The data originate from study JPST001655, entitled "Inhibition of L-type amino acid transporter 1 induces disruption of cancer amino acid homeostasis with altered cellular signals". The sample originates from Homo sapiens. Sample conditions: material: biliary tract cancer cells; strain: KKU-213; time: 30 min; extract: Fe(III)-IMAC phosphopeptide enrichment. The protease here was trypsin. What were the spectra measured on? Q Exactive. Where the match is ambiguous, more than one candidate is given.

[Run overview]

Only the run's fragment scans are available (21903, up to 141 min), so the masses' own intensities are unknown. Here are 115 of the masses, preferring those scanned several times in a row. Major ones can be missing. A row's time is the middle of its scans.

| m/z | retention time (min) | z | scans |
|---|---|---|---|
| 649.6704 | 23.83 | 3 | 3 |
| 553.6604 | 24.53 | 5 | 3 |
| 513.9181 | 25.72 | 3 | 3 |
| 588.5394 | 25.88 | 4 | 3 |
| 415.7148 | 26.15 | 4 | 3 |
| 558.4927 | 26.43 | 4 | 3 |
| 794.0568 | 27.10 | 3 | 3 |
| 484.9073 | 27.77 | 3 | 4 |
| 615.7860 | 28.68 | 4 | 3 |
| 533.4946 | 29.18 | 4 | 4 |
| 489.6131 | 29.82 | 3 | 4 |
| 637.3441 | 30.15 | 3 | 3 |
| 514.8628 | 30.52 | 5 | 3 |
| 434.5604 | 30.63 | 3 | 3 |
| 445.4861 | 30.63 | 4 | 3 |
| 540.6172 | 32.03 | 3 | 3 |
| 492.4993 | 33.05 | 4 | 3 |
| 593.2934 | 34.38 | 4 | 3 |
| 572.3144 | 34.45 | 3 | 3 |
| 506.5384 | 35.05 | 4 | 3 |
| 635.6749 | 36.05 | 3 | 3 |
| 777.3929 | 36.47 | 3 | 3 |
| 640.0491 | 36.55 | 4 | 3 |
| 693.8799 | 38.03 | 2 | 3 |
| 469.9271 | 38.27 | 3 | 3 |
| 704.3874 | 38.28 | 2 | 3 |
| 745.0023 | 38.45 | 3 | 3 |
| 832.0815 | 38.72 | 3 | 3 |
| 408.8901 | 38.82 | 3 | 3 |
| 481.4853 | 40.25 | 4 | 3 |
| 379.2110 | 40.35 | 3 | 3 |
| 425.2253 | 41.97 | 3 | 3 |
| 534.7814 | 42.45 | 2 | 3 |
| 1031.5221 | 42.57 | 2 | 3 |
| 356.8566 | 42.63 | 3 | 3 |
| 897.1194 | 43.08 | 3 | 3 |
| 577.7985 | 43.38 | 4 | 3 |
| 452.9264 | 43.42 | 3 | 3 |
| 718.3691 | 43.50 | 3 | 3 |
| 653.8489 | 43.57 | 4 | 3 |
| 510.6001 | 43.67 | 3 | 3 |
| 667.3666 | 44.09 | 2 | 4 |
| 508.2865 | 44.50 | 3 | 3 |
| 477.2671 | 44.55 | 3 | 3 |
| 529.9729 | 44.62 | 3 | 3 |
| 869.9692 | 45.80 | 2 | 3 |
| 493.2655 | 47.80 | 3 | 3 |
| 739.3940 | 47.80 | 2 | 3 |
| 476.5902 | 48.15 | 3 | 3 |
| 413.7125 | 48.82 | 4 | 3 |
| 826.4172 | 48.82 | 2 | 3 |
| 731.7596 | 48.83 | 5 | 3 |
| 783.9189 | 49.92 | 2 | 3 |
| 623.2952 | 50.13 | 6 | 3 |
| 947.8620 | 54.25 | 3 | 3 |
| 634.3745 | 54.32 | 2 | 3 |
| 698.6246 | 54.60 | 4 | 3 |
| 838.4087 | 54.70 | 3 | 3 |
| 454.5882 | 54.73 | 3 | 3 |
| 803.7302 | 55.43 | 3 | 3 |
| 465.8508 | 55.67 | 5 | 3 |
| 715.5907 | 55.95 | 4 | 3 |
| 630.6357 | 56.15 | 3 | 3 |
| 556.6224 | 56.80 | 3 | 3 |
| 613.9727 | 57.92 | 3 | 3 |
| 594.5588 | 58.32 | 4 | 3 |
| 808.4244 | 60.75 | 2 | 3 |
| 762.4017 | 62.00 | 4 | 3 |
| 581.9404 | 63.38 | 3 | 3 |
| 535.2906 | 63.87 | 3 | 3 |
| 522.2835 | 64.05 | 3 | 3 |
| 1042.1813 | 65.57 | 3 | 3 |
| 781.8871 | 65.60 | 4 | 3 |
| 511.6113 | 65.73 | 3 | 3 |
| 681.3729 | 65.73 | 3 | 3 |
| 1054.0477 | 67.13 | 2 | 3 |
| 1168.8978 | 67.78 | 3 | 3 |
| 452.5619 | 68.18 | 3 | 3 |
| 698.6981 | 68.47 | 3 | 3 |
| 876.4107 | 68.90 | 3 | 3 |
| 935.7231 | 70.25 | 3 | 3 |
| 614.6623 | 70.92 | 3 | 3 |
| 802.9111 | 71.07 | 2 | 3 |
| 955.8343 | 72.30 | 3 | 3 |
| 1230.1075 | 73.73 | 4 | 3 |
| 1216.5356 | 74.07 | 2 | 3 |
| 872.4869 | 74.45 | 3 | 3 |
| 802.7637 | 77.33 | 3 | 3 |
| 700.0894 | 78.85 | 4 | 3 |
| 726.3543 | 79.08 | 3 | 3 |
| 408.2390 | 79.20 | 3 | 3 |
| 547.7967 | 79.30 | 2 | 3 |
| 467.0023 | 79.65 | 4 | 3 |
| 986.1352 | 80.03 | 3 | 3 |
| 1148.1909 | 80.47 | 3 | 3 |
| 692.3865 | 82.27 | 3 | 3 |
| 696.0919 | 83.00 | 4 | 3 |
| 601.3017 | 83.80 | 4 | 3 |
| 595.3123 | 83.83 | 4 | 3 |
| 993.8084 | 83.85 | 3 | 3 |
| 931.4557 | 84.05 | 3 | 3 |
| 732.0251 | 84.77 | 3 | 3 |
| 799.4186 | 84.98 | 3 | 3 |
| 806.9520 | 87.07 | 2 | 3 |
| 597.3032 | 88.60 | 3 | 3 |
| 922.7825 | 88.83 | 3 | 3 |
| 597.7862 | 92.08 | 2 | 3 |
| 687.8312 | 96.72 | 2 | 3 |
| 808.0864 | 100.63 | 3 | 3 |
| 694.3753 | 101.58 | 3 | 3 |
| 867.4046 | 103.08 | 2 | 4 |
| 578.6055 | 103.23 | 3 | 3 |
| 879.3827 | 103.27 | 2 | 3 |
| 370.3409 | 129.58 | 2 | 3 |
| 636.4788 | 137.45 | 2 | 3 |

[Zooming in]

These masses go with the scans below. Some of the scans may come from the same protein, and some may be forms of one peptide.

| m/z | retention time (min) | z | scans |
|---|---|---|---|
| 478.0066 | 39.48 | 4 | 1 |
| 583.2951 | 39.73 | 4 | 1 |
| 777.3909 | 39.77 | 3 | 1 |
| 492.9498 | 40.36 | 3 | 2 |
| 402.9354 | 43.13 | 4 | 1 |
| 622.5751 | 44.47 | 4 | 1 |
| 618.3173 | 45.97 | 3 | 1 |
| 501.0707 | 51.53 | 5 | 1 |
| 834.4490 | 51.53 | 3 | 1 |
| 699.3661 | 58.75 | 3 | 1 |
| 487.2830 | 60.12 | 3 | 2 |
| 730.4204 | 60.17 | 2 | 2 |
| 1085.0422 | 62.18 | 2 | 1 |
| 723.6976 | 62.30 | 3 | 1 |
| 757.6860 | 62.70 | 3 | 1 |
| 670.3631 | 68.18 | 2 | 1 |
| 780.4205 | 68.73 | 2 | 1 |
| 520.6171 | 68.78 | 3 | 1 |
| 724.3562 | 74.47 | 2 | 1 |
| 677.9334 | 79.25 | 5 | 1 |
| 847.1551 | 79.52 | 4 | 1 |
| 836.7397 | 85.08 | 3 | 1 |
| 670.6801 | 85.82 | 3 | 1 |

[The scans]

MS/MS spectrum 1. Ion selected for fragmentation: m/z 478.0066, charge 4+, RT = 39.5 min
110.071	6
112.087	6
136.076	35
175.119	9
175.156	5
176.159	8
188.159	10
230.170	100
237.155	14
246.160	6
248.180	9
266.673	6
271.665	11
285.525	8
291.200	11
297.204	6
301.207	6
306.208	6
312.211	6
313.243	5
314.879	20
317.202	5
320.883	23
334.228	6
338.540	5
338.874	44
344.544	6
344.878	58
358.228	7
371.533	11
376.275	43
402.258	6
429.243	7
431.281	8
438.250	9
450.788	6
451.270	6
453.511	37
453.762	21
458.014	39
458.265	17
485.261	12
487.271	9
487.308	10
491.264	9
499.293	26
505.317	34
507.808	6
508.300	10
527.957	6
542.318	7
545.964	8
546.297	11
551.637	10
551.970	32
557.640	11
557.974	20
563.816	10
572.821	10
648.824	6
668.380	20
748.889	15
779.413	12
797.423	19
Interpretation: [TMT6plex]-SRS[Phospho]K[TMT6plex]DEYEK[TMT6plex] [98%]
From: Serine/arginine-rich splicing factor 6 (SRSF6, Q13247)
Peak annotations:
* 230.170 = cleaved tag
* 376.275 = y1
* 453.511 = precursor-H3PO4++++
* 136.076 = imm Y
* 505.317 = y2
* 453.762 = precursor-H3PO4++++ M+1
* 668.380 = y3
* 797.423 = y4
* 237.155 = b2++
* 779.413 = y4-H2O
* 371.533 = b5+++
* 271.665 = b3-H3PO4++
* 487.308 = y2-H2O
* 507.808 = b5-H3PO4++
* 112.087 = imm R-NH3
* 317.202 = b1

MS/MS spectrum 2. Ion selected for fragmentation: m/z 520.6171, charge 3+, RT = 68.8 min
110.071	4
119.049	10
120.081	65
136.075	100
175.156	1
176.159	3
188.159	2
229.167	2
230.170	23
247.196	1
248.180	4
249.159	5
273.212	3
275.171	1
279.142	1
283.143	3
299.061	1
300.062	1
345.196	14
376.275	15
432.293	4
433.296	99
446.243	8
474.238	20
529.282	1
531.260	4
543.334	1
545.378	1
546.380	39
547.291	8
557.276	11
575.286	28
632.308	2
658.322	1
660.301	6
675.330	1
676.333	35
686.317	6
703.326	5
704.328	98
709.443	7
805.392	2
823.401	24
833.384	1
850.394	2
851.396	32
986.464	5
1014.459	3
Interpretation: [TMT6plex]-DETEFYLGK[TMT6plex] [99%]
From: Large ribosomal subunit protein eL33 (RPL35A, P18077)
Peak annotations:
* 136.075 = imm Y
* 433.296 = y2
* 704.328 = b4
* 120.081 = imm F
* 546.380 = y3
* 676.333 = a4
* 851.396 = b5
* 575.286 = b3
* 823.401 = a5
* 230.170 = cleaved tag
* 474.238 = b2
* 376.275 = y1
* 345.196 = b1
* 557.276 = b3-H2O
* 547.291 = a3
* 446.243 = a2
* 709.443 = y4
* 686.317 = b4-H2O
* 986.464 = a6
* 1014.459 = b6
* 833.384 = b5-H2O

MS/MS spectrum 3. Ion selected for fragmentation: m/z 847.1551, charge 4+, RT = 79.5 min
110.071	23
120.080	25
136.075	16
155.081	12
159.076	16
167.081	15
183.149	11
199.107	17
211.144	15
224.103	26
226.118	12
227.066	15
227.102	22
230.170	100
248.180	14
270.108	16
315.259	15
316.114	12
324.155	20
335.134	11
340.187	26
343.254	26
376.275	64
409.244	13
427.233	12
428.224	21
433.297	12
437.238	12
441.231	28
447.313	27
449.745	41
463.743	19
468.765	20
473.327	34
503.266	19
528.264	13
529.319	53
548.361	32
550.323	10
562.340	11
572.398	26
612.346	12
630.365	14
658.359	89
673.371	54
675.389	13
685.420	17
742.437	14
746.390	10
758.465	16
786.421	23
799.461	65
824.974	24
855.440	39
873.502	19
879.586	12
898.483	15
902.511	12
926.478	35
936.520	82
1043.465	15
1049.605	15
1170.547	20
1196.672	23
Interpretation: [TMT6plex]-IGEEQS[Phospho]AEDAEDGPPELLFIHGGHTAK[TMT6plex] [90%]
From: Histone-binding protein RBBP7 (RBBP7, Q16576)
Peak annotations:
* 230.170 = cleaved tag
* 658.359 = b4
* 936.520 = y7
* 799.461 = y6
* 376.275 = y1
* 529.319 = b3
* 855.440 = b6-H3PO4
* 926.478 = b7-H3PO4
* 548.361 = y3
* 447.313 = y2
* 340.187 = internal PEL
* 343.254 = b1
* 120.080 = imm F
* 824.974 = y13++
* 1196.672 = y9
* 110.071 = imm H
* 786.421 = b5
* 227.102 = internal PE
* 1170.547 = b9-H3PO4
* 468.765 = y7++
* 324.155 = internal PPE
* 873.502 = y14++
* 685.420 = y4
* 199.107 = internal PE-CO
* 270.108 = internal DGP
* 1049.605 = y8
* 315.259 = a1
* 630.365 = a4
* 742.437 = y5
* 316.114 = internal GEE
* 437.238 = internal PPEL
* 155.081 = internal GP
* 550.323 = y13+++

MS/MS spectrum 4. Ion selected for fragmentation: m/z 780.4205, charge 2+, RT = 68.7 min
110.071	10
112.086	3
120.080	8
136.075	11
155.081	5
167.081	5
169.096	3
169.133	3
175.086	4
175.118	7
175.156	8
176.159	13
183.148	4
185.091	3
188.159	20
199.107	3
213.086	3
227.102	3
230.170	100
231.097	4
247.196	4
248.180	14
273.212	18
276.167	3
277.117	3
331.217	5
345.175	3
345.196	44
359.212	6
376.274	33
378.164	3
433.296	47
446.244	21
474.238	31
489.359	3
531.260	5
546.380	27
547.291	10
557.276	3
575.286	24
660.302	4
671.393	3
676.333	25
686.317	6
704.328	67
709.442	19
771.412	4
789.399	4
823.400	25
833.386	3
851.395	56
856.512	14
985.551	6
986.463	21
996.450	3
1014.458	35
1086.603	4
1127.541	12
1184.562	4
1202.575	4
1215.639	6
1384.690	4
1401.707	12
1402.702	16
Same neutral mass as scan 2, at another charge and at about the same time. Shared peaks include that scan's b3, b4, b5, b6, y1, y2, y3 and y4.
Interpretation: [TMT6plex]-DETEFYLGK[TMT6plex] [99%]
From: Large ribosomal subunit protein eL33 (RPL35A, P18077)
Peak annotations:
* 230.170 = cleaved tag
* 704.328 = b4
* 851.395 = b5
* 433.296 = y2
* 345.196 = b1
* 1014.458 = b6
* 376.274 = y1
* 474.238 = b2
* 546.380 = y3
* 823.400 = a5
* 676.333 = a4
* 575.286 = b3
* 446.244 = a2
* 986.463 = a6
* 709.442 = y4
* 856.512 = y5
* 1127.541 = b7
* 136.075 = imm Y
* 547.291 = a3
* 120.080 = imm F
* 1215.639 = y8
* 985.551 = y6
* 686.317 = b4-H2O
* 1086.603 = y7
* 1184.562 = b8
* 231.097 = internal ET
* 771.412 = precursor-H2O++
* 213.086 = internal ET-H2O
* 378.164 = internal TEF
* 833.386 = b5-H2O
* 557.276 = b3-H2O
* 996.450 = b6-H2O
* 277.117 = internal EF

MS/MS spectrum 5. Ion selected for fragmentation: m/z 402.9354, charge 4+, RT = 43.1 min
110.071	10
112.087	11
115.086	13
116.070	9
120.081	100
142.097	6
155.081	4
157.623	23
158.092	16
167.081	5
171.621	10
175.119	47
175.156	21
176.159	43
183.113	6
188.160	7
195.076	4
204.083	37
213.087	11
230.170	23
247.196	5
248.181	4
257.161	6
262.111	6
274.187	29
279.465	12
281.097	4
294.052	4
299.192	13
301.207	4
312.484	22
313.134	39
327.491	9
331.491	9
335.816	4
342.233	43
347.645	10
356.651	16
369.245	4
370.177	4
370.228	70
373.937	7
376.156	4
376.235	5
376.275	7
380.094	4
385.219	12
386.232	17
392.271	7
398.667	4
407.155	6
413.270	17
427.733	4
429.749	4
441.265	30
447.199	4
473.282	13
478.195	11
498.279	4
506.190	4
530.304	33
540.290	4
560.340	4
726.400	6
Interpretation: unknown

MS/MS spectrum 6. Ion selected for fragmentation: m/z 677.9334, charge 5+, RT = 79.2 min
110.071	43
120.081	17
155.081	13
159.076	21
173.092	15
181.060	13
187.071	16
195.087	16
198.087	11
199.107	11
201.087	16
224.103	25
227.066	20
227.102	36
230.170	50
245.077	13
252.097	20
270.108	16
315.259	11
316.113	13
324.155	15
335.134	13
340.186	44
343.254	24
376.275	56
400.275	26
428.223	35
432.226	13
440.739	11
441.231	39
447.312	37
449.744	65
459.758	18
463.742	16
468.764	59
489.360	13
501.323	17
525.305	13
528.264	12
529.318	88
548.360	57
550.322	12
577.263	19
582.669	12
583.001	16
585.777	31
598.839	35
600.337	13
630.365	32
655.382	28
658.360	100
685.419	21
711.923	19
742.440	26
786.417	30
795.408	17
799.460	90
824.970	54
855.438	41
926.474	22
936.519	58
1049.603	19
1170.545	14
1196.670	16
Same neutral mass as scan 3, in a different charge state and at about the same time. Shared peaks include scan 3's y5, y6, y7, y7++, y8, y9, y13++ and y13+++.
Interpretation: [TMT6plex]-IGEEQS[Phospho]AEDAEDGPPELLFIHGGHTAK[TMT6plex] [99%]
From: Histone-binding protein RBBP7 (RBBP7, Q16576)
Peak annotations:
* 658.360 = b4
* 799.460 = y6
* 529.318 = b3
* 468.764 = y7++
* 936.519 = y7
* 548.360 = y3
* 376.275 = y1
* 824.970 = y13++
* 230.170 = cleaved tag
* 340.186 = internal PEL
* 110.071 = imm H
* 855.438 = b6-H3PO4
* 447.312 = y2
* 227.102 = internal PE
* 598.839 = y9++
* 630.365 = a4
* 786.417 = b5
* 655.382 = y10++
* 742.440 = y5
* 400.275 = b2
* 343.254 = b1
* 926.474 = b7-H3PO4
* 685.419 = y4
* 159.076 = internal GE-CO
* 227.066 = internal ED-H2O
* 711.923 = y11++
* 1049.603 = y8
* 459.758 = y7-H2O++
* 501.323 = a3
* 120.081 = imm F
* 583.001 = y14+++ M+1
* 201.087 = internal AE
* 270.108 = internal DGP
* 195.087 = internal HG
* 187.071 = internal GE
* 1196.670 = y9
* 173.092 = internal TA
* 324.155 = internal PPE
* 1170.545 = b9-H3PO4
* 525.305 = y8++
* 245.077 = internal ED
* 600.337 = internal PELLF
* 155.081 = internal GP
* 316.113 = internal GEE
* 582.669 = y14+++
* 550.322 = y13+++
* 315.259 = a1
* 199.107 = internal PE-CO

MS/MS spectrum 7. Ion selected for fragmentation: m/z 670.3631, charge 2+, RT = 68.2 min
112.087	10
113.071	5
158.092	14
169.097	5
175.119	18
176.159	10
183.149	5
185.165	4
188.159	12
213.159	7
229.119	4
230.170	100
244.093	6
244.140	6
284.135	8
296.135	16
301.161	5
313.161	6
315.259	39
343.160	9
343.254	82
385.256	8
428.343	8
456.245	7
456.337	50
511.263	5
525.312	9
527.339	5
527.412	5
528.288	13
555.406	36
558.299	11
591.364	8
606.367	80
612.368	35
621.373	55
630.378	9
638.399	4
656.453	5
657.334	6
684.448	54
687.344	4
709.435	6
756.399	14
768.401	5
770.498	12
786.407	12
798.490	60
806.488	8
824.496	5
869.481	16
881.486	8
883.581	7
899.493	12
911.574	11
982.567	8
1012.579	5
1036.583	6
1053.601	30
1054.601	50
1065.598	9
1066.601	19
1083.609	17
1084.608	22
Interpretation: [TMT6plex]-LIVENLSS[Phospho]R [90%] or [TMT6plex]-LIVENLS[Phospho]SR [5%]
The site of the modification is ambiguous.
From: Serine/arginine-rich splicing factor 6 (SRSF6, Q13247) (or a close relative)
Peak annotations for the first candidate:
* 230.170 = cleaved tag
* 343.254 = b1
* 798.490 = b5
* 621.373 = precursor-H3PO4++
* 684.448 = b4
* 456.337 = b2
* 315.259 = a1
* 555.406 = b3
* 175.119 = y1
* 158.092 = y1-NH3
* 770.498 = a5
* 786.407 = y7-H3PO4
* 899.493 = y8-H3PO4
* 911.574 = b6
* 558.299 = y5-H3PO4
* 112.087 = imm R-NH3
* 343.160 = internal VEN
* 428.343 = a2
* 883.581 = a6
* 456.245 = internal IVEN
* 213.159 = internal IV
* 244.093 = internal EN
* 244.140 = y2-H3PO4
* 527.412 = a3
* 656.453 = a4
* 687.344 = y6-H3PO4
* 185.165 = internal IV-CO
* 229.119 = internal VE

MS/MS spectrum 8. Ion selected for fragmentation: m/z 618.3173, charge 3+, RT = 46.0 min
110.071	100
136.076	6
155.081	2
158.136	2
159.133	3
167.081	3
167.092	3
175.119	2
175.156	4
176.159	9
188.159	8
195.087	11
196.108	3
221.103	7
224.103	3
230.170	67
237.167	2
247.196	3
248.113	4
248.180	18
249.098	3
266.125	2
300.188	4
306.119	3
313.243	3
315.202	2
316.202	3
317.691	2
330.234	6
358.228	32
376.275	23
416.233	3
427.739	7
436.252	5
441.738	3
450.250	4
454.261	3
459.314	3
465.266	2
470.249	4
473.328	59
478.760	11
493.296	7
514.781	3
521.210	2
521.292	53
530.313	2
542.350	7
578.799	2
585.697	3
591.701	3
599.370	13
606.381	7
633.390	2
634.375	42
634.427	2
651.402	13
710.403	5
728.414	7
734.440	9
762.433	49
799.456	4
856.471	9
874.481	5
Interpretation: none found

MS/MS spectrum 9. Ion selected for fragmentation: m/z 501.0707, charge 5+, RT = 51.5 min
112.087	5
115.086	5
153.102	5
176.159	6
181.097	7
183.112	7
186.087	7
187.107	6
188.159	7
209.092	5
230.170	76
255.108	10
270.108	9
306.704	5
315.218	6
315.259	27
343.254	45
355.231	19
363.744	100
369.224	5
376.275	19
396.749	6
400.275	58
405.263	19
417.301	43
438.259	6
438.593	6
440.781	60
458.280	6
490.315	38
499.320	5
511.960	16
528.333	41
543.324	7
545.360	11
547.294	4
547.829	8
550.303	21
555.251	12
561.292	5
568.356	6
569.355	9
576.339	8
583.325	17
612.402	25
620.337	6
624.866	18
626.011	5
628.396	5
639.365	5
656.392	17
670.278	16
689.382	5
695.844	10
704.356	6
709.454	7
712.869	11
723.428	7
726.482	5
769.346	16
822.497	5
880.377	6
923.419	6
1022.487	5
Interpretation: [TMT6plex]-IGQQVDREPGDVAT[Phospho]PPRK[TMT6plex] [99%]
From: Origin recognition complex subunit 6 (ORC6, Q9Y5N6)
Peak annotations:
* 363.744 = y4++
* 230.170 = cleaved tag
* 440.781 = y6-H3PO4++
* 400.275 = b2
* 343.254 = b1
* 528.333 = b3
* 490.315 = y7-H3PO4++
* 315.259 = a1
* 612.402 = y3-NH3
* 376.275 = y1
* 355.231 = y4-NH3++
* 405.263 = y5-H3PO4++
* 624.866 = y10-H3PO4++
* 656.392 = b4
* 712.869 = b11++
* 270.108 = internal PGD
* 576.339 = y9-H3PO4++
* 547.829 = y8-H3PO4++
* 709.454 = y4-NH3
* 186.087 = internal GQ
* 315.218 = y3++
* 704.356 = b11-NH3++
* 628.396 = a4
* 306.704 = y3-NH3++
* 639.365 = b4-NH3
* 689.382 = y11-H3PO4++
* 112.087 = imm R-NH3
* 726.482 = y4

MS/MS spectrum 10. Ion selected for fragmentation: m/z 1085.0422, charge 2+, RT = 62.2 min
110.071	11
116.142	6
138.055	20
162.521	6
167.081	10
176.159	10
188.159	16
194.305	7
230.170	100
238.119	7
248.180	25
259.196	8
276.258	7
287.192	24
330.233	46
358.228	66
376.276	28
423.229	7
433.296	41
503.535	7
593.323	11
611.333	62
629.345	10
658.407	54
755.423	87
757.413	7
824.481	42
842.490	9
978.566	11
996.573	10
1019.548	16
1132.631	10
Interpretation: [TMT6plex]-GAPSSPAT[Phospho]GVLPS[Phospho]PQGK[TMT6plex] [40%] or [TMT6plex]-GAPSS[Phospho]PATGVLPS[Phospho]PQGK[TMT6plex] [40%] or [TMT6plex]-GAPS[Phospho]SPATGVLPS[Phospho]PQGK[TMT6plex] [10%]
The site of the modification is ambiguous.
From: Nucleoporin NUP188 (NUP188, Q5SRE5)
Peak annotations for the first candidate:
* 230.170 = cleaved tag
* 358.228 = b2
* 611.333 = b5-H2O
* 658.407 = y4
* 330.233 = a2
* 824.481 = y6-H3PO4
* 433.296 = y2
* 376.276 = y1
* 287.192 = b1
* 629.345 = b5
* 259.196 = a1

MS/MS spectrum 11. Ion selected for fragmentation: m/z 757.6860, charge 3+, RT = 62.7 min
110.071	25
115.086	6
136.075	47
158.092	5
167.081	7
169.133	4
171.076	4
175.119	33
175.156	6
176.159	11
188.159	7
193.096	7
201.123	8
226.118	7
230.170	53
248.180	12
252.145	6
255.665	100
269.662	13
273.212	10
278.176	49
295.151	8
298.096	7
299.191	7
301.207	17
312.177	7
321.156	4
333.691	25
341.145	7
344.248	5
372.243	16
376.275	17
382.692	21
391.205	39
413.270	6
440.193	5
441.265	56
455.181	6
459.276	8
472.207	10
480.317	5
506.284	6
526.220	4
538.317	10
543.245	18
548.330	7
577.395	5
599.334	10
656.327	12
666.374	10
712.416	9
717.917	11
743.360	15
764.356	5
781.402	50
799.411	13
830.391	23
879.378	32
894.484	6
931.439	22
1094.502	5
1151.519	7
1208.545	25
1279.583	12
Interpretation: [TMT6plex]-AAS[Phospho]PQDLAGGYTSSLAC[Carbamidomethyl]HR [99%]
From: CDK-activating kinase assembly factor MAT1 (MNAT1, P51948)
Peak annotations:
* 441.265 = b3-H3PO4
* 230.170 = cleaved tag
* 781.402 = b6-H3PO4
* 136.075 = imm Y
* 175.119 = y1
* 879.378 = b6
* 1208.545 = y11
* 110.071 = imm H
* 830.391 = y7
* 931.439 = y8
* 543.245 = y4
* 301.207 = b1
* 372.243 = b2
* 743.360 = y6
* 656.327 = y5
* 1279.583 = y12
* 273.212 = a1
* 472.207 = y3
* 538.317 = b4-H3PO4
* 666.374 = b5-H3PO4
* 295.151 = y2-NH3
* 201.123 = internal SL
* 312.177 = y2
* 1151.519 = y10
* 341.145 = internal PQD
* 298.096 = internal C[Carbamidomethyl]H
* 226.118 = internal PQ
* 455.181 = y3-NH3
* 894.484 = b7-H3PO4
* 344.248 = a2
* 764.356 = b5
* 1094.502 = y9
* 158.092 = y1-NH3
* 526.220 = y4-NH3

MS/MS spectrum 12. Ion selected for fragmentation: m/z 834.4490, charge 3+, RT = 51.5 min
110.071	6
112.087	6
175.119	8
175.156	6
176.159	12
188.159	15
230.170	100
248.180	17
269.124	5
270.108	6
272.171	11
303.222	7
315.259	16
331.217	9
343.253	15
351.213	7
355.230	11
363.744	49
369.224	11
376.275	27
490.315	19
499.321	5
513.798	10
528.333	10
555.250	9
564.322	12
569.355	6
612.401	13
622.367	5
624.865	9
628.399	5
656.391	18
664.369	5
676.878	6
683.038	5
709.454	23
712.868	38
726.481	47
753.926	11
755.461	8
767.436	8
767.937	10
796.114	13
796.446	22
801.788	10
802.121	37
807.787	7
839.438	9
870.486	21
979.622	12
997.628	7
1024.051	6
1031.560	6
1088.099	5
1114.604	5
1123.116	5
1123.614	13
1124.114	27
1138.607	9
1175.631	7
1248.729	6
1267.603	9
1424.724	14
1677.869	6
Same neutral mass as scan 9, in a different charge state and at about the same time. Recurring here: scan 9's b1, b3, b4, b11++, y1, y4 and y4++.
Interpretation: [TMT6plex]-IGQQVDREPGDVAT[Phospho]PPRK[TMT6plex] [99%]
From: Origin recognition complex subunit 6 (ORC6, Q9Y5N6)
Peak annotations:
* 230.170 = cleaved tag
* 363.744 = y4++
* 726.481 = y4
* 712.868 = b11++
* 376.275 = y1
* 709.454 = y4-NH3
* 870.486 = b6
* 490.315 = y7-H3PO4++
* 656.391 = b4
* 315.259 = a1
* 343.253 = b1
* 1424.724 = b11
* 612.401 = y3-NH3
* 979.622 = y7-H3PO4
* 355.230 = y4-NH3++
* 767.937 = y12-H3PO4++ M+1
* 801.788 = precursor-H3PO4+++
* 513.798 = b7++
* 528.333 = b3
* 839.438 = b14-H3PO4++
* 624.865 = y10-H3PO4++
* 1138.607 = b8-NH3
* 767.436 = y12-H3PO4++
* 755.461 = b5
* 351.213 = internal PPR
* 270.108 = internal PGD
* 1677.869 = b14-H3PO4
* 1248.729 = y10-H3PO4
* 112.087 = imm R-NH3
* 628.399 = a4

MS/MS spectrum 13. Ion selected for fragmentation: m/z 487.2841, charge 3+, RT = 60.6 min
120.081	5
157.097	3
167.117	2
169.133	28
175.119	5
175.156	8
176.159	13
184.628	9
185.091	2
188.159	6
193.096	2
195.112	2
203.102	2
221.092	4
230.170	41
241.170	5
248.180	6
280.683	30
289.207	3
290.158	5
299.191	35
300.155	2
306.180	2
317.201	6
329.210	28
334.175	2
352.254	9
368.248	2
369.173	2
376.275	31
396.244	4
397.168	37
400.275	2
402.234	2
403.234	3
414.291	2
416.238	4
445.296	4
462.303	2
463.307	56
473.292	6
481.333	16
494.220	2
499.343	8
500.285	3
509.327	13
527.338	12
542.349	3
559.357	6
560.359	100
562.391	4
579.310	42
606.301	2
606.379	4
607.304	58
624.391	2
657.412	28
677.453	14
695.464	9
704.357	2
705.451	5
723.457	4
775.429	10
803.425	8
Interpretation: [TMT6plex]-S[Phospho]PLPVPPSK[TMT6plex] [99%]
From: Serine/arginine-rich splicing factor 6 (SRSF6, Q13247)
Peak annotations:
* 560.359 = y3
* 607.304 = b3
* 463.307 = y2
* 579.310 = a3
* 230.170 = cleaved tag
* 397.168 = b1
* 376.275 = y1
* 280.683 = y3++
* 657.412 = y4
* 329.210 = y4++
* 509.327 = b3-H3PO4
* 775.429 = a5
* 803.425 = b5
* 705.451 = b5-H3PO4
* 396.244 = b2-H3PO4
* 445.296 = y2-H2O
* 606.379 = b4-H3PO4
* 542.349 = y3-H2O
* 157.097 = internal PS-CO
* 369.173 = a1
* 195.112 = internal PP
* 167.117 = internal PP-CO
* 185.091 = internal PS
* 494.220 = b2
* 704.357 = b4

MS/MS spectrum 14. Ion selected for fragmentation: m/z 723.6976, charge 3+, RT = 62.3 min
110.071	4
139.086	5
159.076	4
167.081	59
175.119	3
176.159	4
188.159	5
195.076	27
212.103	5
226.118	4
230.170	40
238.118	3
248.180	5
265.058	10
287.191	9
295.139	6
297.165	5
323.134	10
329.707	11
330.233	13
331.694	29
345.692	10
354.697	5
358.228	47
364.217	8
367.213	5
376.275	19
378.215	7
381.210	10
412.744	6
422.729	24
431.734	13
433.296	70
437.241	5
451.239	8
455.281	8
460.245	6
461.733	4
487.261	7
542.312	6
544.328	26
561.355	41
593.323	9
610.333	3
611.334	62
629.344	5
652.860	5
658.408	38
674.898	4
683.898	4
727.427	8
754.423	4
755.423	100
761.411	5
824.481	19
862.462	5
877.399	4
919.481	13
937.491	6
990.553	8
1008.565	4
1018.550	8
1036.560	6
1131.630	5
Interpretation: [TMT6plex]-GAPSS[Phospho]PATGVLPS[Phospho]PQGK[TMT6plex] [95%]
From: Nucleoporin NUP188 (NUP188, Q5SRE5)
Peak annotations:
* 433.296 = y2
* 611.334 = b5-H3PO4
* 358.228 = b2
* 561.355 = y3
* 230.170 = cleaved tag
* 658.408 = y4
* 544.328 = y3-NH3
* 376.275 = y1
* 824.481 = y6-H3PO4
* 330.233 = a2
* 329.707 = y4++
* 265.058 = internal S[Phospho]P
* 287.191 = b1
* 455.281 = b3
* 364.217 = y5-H3PO4++
* 727.427 = y5-H3PO4
* 542.312 = b4
* 937.491 = b9-H3PO4
* 412.744 = y6-H3PO4++
* 1036.560 = b10-H3PO4
* 226.118 = internal PQ
* 159.076 = internal TG
* 461.733 = y6++
* 877.399 = b7

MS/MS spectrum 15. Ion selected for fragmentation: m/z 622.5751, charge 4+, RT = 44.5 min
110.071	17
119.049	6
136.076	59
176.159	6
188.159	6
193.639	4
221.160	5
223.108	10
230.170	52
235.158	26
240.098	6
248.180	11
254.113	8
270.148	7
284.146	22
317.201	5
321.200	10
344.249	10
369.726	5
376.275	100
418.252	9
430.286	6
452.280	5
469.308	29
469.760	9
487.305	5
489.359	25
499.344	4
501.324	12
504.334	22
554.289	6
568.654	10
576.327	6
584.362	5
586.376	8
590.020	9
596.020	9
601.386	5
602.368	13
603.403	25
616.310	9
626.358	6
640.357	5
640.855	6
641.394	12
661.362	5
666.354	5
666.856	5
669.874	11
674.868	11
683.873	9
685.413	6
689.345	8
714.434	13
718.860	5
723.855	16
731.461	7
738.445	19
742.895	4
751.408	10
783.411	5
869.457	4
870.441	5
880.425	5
Interpretation: [TMT6plex]-RT[Phospho]PGRPTSSQSYEQNIK[TMT6plex] [80%] or [TMT6plex]-RTPGRPTS[Phospho]SQSYEQNIK[TMT6plex] [10%] or [TMT6plex]-RTPGRPTSS[Phospho]QSYEQNIK[TMT6plex] [5%]
The site of the modification is ambiguous.
From: Eukaryotic translation initiation factor 4E type 2 (EIF4E2, O60573)
Peak annotations for the first candidate:
* 376.275 = y1
* 136.076 = imm Y
* 230.170 = cleaved tag
* 469.308 = b2-H3PO4
* 235.158 = b2-H3PO4++
* 603.403 = y3
* 489.359 = y2
* 284.146 = b2++
* 723.855 = b11-H2O++
* 714.434 = y4-NH3
* 683.873 = b11-H3PO4++
* 616.310 = b9-H2O++
* 586.376 = y3-NH3
* 689.345 = b10++
* 731.461 = y4
* 576.327 = b9-H3PO4++
* 640.855 = b10-H3PO4++ M+1
* 640.357 = b10-H3PO4++
* 193.639 = b1++

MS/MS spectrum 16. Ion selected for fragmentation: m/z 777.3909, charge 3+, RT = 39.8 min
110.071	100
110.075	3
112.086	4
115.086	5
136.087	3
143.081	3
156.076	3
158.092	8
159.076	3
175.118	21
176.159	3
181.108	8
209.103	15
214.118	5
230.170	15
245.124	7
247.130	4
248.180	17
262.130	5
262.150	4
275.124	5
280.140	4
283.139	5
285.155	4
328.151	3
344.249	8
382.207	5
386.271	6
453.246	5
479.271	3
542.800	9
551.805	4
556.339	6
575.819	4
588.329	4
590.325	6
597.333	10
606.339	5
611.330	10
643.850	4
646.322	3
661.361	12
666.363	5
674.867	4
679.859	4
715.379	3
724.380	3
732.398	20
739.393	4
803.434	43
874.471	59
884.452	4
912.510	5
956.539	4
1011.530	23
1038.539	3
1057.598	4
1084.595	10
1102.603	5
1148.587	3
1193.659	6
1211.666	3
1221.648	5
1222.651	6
Interpretation: [TMT6plex]-RTS[Phospho]LGTEQHHAAAAASVASR [50%] or [TMT6plex]-RT[Phospho]SLGTEQHHAAAAASVASR [30%] or [TMT6plex]-RTSLGT[Phospho]EQHHAAAAASVASR [15%]
The site of the modification is ambiguous.
From: Prostaglandin E2 receptor EP4 subtype (PTGER4, P35408)
Peak annotations for the first candidate:
* 110.071 = imm H
* 874.471 = y10
* 803.434 = y9
* 1011.530 = y11
* 175.118 = y1
* 732.398 = y8
* 209.103 = internal HA
* 230.170 = cleaved tag
* 661.361 = y7
* 611.330 = b9-H3PO4++
* 1084.595 = b8-H3PO4
* 542.800 = b8-H3PO4++
* 181.108 = internal HA-CO
* 158.092 = y1-NH3
* 245.124 = y2-NH3
* 590.325 = y6
* 556.339 = b3-H3PO4
* 1222.651 = b9-H3PO4 M+1
* 386.271 = b1
* 214.118 = internal AAA
* 275.124 = internal HH
* 115.086 = internal AA-CO
* 1221.648 = b9-H3PO4
* 285.155 = internal AAAA
* 956.539 = b7-H3PO4
* 280.140 = internal HAA
* 679.859 = b10-H3PO4++
* 247.130 = internal HH-CO
* 112.086 = imm R-NH3
* 262.150 = y2
* 1148.587 = y12
* 159.076 = internal GT
* 143.081 = internal AA

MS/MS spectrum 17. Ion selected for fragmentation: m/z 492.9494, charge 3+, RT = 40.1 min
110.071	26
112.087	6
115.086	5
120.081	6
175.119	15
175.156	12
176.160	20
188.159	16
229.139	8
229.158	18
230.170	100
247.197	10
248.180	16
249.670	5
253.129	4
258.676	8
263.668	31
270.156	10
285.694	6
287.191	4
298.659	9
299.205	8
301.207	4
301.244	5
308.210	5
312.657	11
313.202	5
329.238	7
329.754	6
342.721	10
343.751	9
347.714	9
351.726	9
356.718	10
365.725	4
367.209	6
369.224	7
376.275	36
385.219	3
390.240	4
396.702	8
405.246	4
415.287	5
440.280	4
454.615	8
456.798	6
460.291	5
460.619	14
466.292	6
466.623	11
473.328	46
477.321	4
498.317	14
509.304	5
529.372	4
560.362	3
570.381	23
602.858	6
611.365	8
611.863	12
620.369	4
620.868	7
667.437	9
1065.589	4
Interpretation: [TMT6plex]-ARS[Phospho]VSPPPK[TMT6plex] [98%]
From: Serine/arginine-rich splicing factor 6 (SRSF6, Q13247)
Peak annotations:
* 230.170 = cleaved tag
* 473.328 = y2
* 376.275 = y1
* 263.668 = b3-H3PO4++
* 570.381 = y3
* 229.158 = b2++
* 312.657 = b3++
* 356.718 = b5-H3PO4++
* 667.437 = y4
* 396.702 = b5-H2O++
* 369.224 = y5-NH3++
* 285.694 = y3++
* 112.087 = imm R-NH3
* 313.202 = b4-H3PO4++
* 460.291 = precursor-H3PO4+++
* 440.280 = b2-NH3
* 405.246 = b6-H3PO4++
* 301.207 = b1

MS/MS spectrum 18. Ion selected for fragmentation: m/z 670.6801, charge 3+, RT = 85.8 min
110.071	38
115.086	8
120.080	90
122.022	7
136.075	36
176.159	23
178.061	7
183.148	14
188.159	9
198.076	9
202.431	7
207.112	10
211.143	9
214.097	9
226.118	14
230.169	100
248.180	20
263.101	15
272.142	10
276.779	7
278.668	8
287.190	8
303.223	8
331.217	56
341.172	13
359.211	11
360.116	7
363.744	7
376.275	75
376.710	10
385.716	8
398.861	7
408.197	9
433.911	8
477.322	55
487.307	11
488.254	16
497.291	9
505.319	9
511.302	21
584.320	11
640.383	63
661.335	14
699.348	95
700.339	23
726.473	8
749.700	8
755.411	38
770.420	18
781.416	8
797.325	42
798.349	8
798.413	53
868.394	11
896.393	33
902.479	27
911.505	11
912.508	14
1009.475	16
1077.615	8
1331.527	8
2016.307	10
Interpretation: [TMT6plex]-TPS[Phospho]SDVLVFDYTK[TMT6plex] [60%] or [TMT6plex]-TPSS[Phospho]DVLVFDYTK[TMT6plex] [35%]
The site of the modification is ambiguous.
From: Histone-binding protein RBBP7 (RBBP7, Q16576) (or a close relative)
Peak annotations for the first candidate:
* 230.169 = cleaved tag
* 699.348 = b5-H3PO4
* 120.080 = imm F
* 376.275 = y1
* 640.383 = y3
* 331.217 = b1
* 477.322 = y2
* 798.413 = b6-H3PO4
* 797.325 = b5
* 755.411 = y4
* 136.075 = imm Y
* 896.393 = b6
* 902.479 = y5
* 1009.475 = b7
* 263.101 = internal FD
* 868.394 = a6
* 911.505 = b7-H3PO4
* 584.320 = b4-H3PO4
* 497.291 = b3-H3PO4
* 303.223 = a1

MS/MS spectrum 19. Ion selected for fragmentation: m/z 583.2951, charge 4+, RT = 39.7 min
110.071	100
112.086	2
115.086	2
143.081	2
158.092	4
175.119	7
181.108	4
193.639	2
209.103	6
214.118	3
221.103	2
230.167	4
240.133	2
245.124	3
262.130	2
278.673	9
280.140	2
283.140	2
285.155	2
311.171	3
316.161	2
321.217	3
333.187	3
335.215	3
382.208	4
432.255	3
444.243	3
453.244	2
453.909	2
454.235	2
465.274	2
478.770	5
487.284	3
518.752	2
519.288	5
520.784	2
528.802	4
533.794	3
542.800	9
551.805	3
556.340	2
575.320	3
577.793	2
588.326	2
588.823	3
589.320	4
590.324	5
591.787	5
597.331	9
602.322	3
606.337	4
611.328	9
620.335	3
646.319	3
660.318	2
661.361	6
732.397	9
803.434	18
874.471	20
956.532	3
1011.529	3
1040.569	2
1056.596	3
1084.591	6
Interpretation: [TMT6plex]-RTS[Phospho]LGTEQHHAAAAASVASR [60%] or [TMT6plex]-RT[Phospho]SLGTEQHHAAAAASVASR [35%]
The site of the modification is ambiguous.
From: Prostaglandin E2 receptor EP4 subtype (PTGER4, P35408)
Peak annotations for the first candidate:
* 110.071 = imm H
* 874.471 = y10
* 803.434 = y9
* 542.800 = b8-H3PO4++
* 732.397 = y8
* 278.673 = b3-H3PO4++
* 611.328 = b9-H3PO4++
* 175.119 = y1
* 1084.591 = b8-H3PO4
* 209.103 = internal HA
* 661.361 = y7
* 590.324 = y6
* 591.787 = b8++
* 519.288 = y5
* 478.770 = b7-H3PO4++
* 158.092 = y1-NH3
* 181.108 = internal HA-CO
* 230.167 = cleaved tag
* 333.187 = y3
* 214.118 = internal AAA
* 956.532 = b7-H3PO4
* 335.215 = b4-H3PO4++
* 1011.529 = y11
* 245.124 = y2-NH3
* 432.255 = y4
* 115.086 = internal AA-CO
* 316.161 = y3-NH3
* 143.081 = internal AA
* 518.752 = b7-H2O++
* 556.340 = b3-H3PO4
* 660.318 = b9++
* 280.140 = internal HAA
* 454.235 = b6-H2O++
* 193.639 = b1++
* 285.155 = internal AAAA
* 112.086 = imm R-NH3

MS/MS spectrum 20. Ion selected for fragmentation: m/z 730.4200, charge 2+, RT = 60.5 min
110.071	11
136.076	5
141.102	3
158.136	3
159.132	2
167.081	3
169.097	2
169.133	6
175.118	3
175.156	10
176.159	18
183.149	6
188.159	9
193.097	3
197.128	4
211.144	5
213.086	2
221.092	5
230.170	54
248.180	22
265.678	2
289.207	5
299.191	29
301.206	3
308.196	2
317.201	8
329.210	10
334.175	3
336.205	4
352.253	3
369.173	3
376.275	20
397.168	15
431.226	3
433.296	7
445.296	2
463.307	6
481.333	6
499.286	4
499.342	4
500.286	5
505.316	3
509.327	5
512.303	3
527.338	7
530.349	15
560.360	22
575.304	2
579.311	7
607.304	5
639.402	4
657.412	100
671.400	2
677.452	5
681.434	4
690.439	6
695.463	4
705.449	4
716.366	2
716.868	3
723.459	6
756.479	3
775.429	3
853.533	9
The same neutral mass as scan 13, at another charge and at about the same time. Shared peaks include scan 13's b1, b3, y1, y2, y3, y4 and y4++.
Interpretation: [TMT6plex]-S[Phospho]PLPVPPSK[TMT6plex] [99%]
From: Serine/arginine-rich splicing factor 6 (SRSF6, Q13247)
Peak annotations:
* 657.412 = y4
* 230.170 = cleaved tag
* 560.360 = y3
* 376.275 = y1
* 397.168 = b1
* 329.210 = y4++
* 853.533 = y6
* 579.311 = a3
* 169.133 = internal PV-CO
* 463.307 = y2
* 183.149 = internal PL-CO
* 509.327 = b3-H3PO4
* 607.304 = b3
* 211.144 = internal PL
* 197.128 = internal PV
* 705.449 = b5-H3PO4
* 681.434 = precursor-H3PO4++
* 639.402 = y4-H2O
* 369.173 = a1
* 756.479 = y5
* 445.296 = y2-H2O
* 308.196 = internal PLP

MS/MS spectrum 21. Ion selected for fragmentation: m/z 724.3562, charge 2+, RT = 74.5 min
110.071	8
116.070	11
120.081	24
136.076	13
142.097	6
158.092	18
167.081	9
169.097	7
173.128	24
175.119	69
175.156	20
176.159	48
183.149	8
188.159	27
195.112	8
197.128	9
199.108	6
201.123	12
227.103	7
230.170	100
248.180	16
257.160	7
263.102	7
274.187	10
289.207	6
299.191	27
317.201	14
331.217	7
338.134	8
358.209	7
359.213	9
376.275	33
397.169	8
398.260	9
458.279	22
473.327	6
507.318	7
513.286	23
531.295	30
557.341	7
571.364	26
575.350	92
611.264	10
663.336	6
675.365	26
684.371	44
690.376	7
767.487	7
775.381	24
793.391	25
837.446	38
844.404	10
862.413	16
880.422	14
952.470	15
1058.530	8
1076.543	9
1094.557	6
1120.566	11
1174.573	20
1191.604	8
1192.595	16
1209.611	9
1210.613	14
Interpretation: [TMT6plex]-S[Phospho]VDFDSLTVR [99%]
From: CD2-associated protein (CD2AP, Q9Y5K6)
Peak annotations:
* 230.170 = cleaved tag
* 575.350 = y5
* 175.119 = y1
* 837.446 = y7
* 675.365 = precursor-H3PO4++
* 120.081 = imm F
* 775.381 = b5-H3PO4
* 513.286 = b3-H3PO4
* 158.092 = y1-NH3
* 862.413 = b6-H3PO4
* 952.470 = y8
* 611.264 = b3
* 274.187 = y2
* 1076.543 = b8-H3PO4
* 398.260 = b2-H3PO4
* 397.169 = b1
* 690.376 = y6
* 257.160 = y2-NH3
* 557.341 = y5-H2O
* 358.209 = y3-NH3

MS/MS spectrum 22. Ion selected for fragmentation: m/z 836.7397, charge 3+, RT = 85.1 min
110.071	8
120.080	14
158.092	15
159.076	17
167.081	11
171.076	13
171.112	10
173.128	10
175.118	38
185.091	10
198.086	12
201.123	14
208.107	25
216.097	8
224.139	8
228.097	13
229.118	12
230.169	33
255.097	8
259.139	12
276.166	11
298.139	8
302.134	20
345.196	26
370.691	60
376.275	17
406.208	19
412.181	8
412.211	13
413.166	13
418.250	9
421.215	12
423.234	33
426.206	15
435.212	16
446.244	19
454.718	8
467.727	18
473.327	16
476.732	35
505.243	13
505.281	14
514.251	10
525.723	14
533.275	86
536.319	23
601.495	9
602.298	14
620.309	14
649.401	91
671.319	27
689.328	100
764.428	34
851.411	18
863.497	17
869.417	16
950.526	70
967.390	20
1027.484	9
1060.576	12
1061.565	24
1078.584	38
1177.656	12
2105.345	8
Interpretation: [TMT6plex]-DTSSS[Phospho]PTTGSTVQSVDLIFTR [95%]
From: RWD domain-containing protein 2B (RWDD2B, P57060)
Peak annotations:
* 689.328 = b5-H3PO4
* 649.401 = y5
* 533.275 = b3
* 950.526 = y8
* 1078.584 = y9
* 175.118 = y1
* 764.428 = y6
* 423.234 = y3
* 230.169 = cleaved tag
* 345.196 = b1
* 1061.565 = y9-NH3
* 536.319 = y4
* 967.390 = b7-H2O
* 302.134 = internal SVD
* 446.244 = b2
* 406.208 = y3-NH3
* 863.497 = y7
* 159.076 = internal TG
* 158.092 = y1-NH3
* 201.123 = internal TV
* 120.080 = imm F
* 602.298 = b4-H2O
* 505.281 = a3
* 620.309 = b4
* 1060.576 = y9-H2O
* 198.086 = internal QS-H2O
* 1177.656 = y10
* 229.118 = internal DL
* 259.139 = y2-NH3
* 276.166 = y2
* 173.128 = internal TV-CO
* 418.250 = a2
* 216.097 = internal QS

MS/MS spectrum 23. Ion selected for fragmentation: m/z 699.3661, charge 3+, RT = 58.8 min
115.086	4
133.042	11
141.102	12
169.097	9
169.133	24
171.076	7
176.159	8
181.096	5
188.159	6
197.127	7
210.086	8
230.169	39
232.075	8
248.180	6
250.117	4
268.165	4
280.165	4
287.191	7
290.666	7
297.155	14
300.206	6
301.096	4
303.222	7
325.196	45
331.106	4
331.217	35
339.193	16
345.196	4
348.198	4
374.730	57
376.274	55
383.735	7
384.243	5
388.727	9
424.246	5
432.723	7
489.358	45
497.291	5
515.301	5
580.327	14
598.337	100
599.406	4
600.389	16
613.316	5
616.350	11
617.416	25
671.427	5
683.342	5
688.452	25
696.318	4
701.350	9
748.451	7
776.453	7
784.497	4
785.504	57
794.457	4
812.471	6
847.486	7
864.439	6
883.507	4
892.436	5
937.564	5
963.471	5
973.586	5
Interpretation: [TMT6plex]-TPST[Phospho]PVAC[Carbamidomethyl]STPAQLK[TMT6plex] [95%]
From: ATPase family AAA domain-containing protein 2 (ATAD2, Q6PL18)
Peak annotations:
* 598.337 = b4-H3PO4
* 785.504 = y5
* 376.274 = y1
* 489.358 = y2
* 230.169 = cleaved tag
* 331.217 = b1
* 617.416 = y3
* 688.452 = y4
* 169.133 = internal PV-CO
* 600.389 = y3-NH3
* 297.155 = internal PAQ
* 141.102 = internal PA-CO
* 133.042 = imm C(cam)
* 169.097 = internal PA
* 232.075 = internal AC[Carbamidomethyl]
* 197.127 = internal PV
* 303.222 = a1
* 864.439 = a6
* 497.291 = b3-H2O
* 515.301 = b3
* 671.427 = y4-NH3
* 963.471 = b7
* 973.586 = y7
* 892.436 = b6
* 794.457 = b6-H3PO4
* 599.406 = y3-H2O
* 268.165 = internal PVA
* 696.318 = b4

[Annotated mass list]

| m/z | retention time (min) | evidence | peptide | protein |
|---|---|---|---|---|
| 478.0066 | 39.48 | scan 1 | [TMT6plex]-SRS[Phospho]K[TMT6plex]DEYEK[TMT6plex] | SRSF6 |
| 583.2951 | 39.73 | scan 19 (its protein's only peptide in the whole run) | [TMT6plex]-RTS[Phospho]LGTEQHHAAAAASVASR (site uncertain) | PTGER4 (rests on one peptide) |
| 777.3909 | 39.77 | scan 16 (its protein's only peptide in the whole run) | [TMT6plex]-RTS[Phospho]LGTEQHHAAAAASVASR (site uncertain) | PTGER4 (rests on one peptide) |
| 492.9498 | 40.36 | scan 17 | [TMT6plex]-ARS[Phospho]VSPPPK[TMT6plex] | SRSF6 |
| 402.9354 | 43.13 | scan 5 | no label | - |
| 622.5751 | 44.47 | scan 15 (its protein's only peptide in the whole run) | [TMT6plex]-RT[Phospho]PGRPTSSQSYEQNIK[TMT6plex] (site uncertain) | EIF4E2 (rests on one peptide) |
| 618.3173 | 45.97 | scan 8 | no label | - |
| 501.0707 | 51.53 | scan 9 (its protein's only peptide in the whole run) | [TMT6plex]-IGQQVDREPGDVAT[Phospho]PPRK[TMT6plex] | ORC6 (rests on one peptide) |
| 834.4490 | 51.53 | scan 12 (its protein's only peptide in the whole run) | [TMT6plex]-IGQQVDREPGDVAT[Phospho]PPRK[TMT6plex] | ORC6 (rests on one peptide) |
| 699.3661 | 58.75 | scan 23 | [TMT6plex]-TPST[Phospho]PVAC[Carbamidomethyl]STPAQLK[TMT6plex] | ATAD2 |
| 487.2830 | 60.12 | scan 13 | [TMT6plex]-S[Phospho]PLPVPPSK[TMT6plex] | SRSF6 |
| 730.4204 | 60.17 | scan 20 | [TMT6plex]-S[Phospho]PLPVPPSK[TMT6plex] | SRSF6 |
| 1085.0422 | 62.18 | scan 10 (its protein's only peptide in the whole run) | [TMT6plex]-GAPSSPAT[Phospho]GVLPS[Phospho]PQGK[TMT6plex] (site uncertain) | NUP188 (rests on one peptide) |
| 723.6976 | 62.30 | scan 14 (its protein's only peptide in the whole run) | [TMT6plex]-GAPSS[Phospho]PATGVLPS[Phospho]PQGK[TMT6plex] | NUP188 (rests on one peptide) |
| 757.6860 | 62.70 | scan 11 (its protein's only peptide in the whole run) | [TMT6plex]-AAS[Phospho]PQDLAGGYTSSLAC[Carbamidomethyl]HR | MNAT1 (rests on one peptide) |
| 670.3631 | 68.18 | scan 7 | [TMT6plex]-LIVENLSS[Phospho]R (site uncertain) | SRSF6 (or a close relative) |
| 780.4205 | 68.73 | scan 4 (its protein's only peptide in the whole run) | [TMT6plex]-DETEFYLGK[TMT6plex] | RPL35A (rests on one peptide) |
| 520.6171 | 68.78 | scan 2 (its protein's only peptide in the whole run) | [TMT6plex]-DETEFYLGK[TMT6plex] | RPL35A (rests on one peptide) |
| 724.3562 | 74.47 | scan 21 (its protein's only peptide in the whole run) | [TMT6plex]-S[Phospho]VDFDSLTVR | CD2AP (rests on one peptide) |
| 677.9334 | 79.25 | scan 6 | [TMT6plex]-IGEEQS[Phospho]AEDAEDGPPELLFIHGGHTAK[TMT6plex] | RBBP7 |
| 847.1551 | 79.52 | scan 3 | [TMT6plex]-IGEEQS[Phospho]AEDAEDGPPELLFIHGGHTAK[TMT6plex] | RBBP7 |
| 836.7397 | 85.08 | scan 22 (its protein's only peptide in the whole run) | [TMT6plex]-DTSSS[Phospho]PTTGSTVQSVDLIFTR | RWDD2B (rests on one peptide) |
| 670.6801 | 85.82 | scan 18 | [TMT6plex]-TPS[Phospho]SDVLVFDYTK[TMT6plex] (site uncertain) | RBBP7 (or a close relative) |

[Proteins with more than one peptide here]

- Scans 1, 7, 13, 17 and 20: 4 peptides of Serine/arginine-rich splicing factor 6 (SRSF6, Q13247). These scans cover residues 112-120, 263-271 and 303-320 of its 344 residues. 1 of the peptides could also come from a close relative.
- Scans 3, 6 and 18: 2 peptides of Histone-binding protein RBBP7 (RBBP7, Q16576). These scans cover residues 143-155 and 349-375 of its 425 residues. 1 of the peptides could also come from a close relative.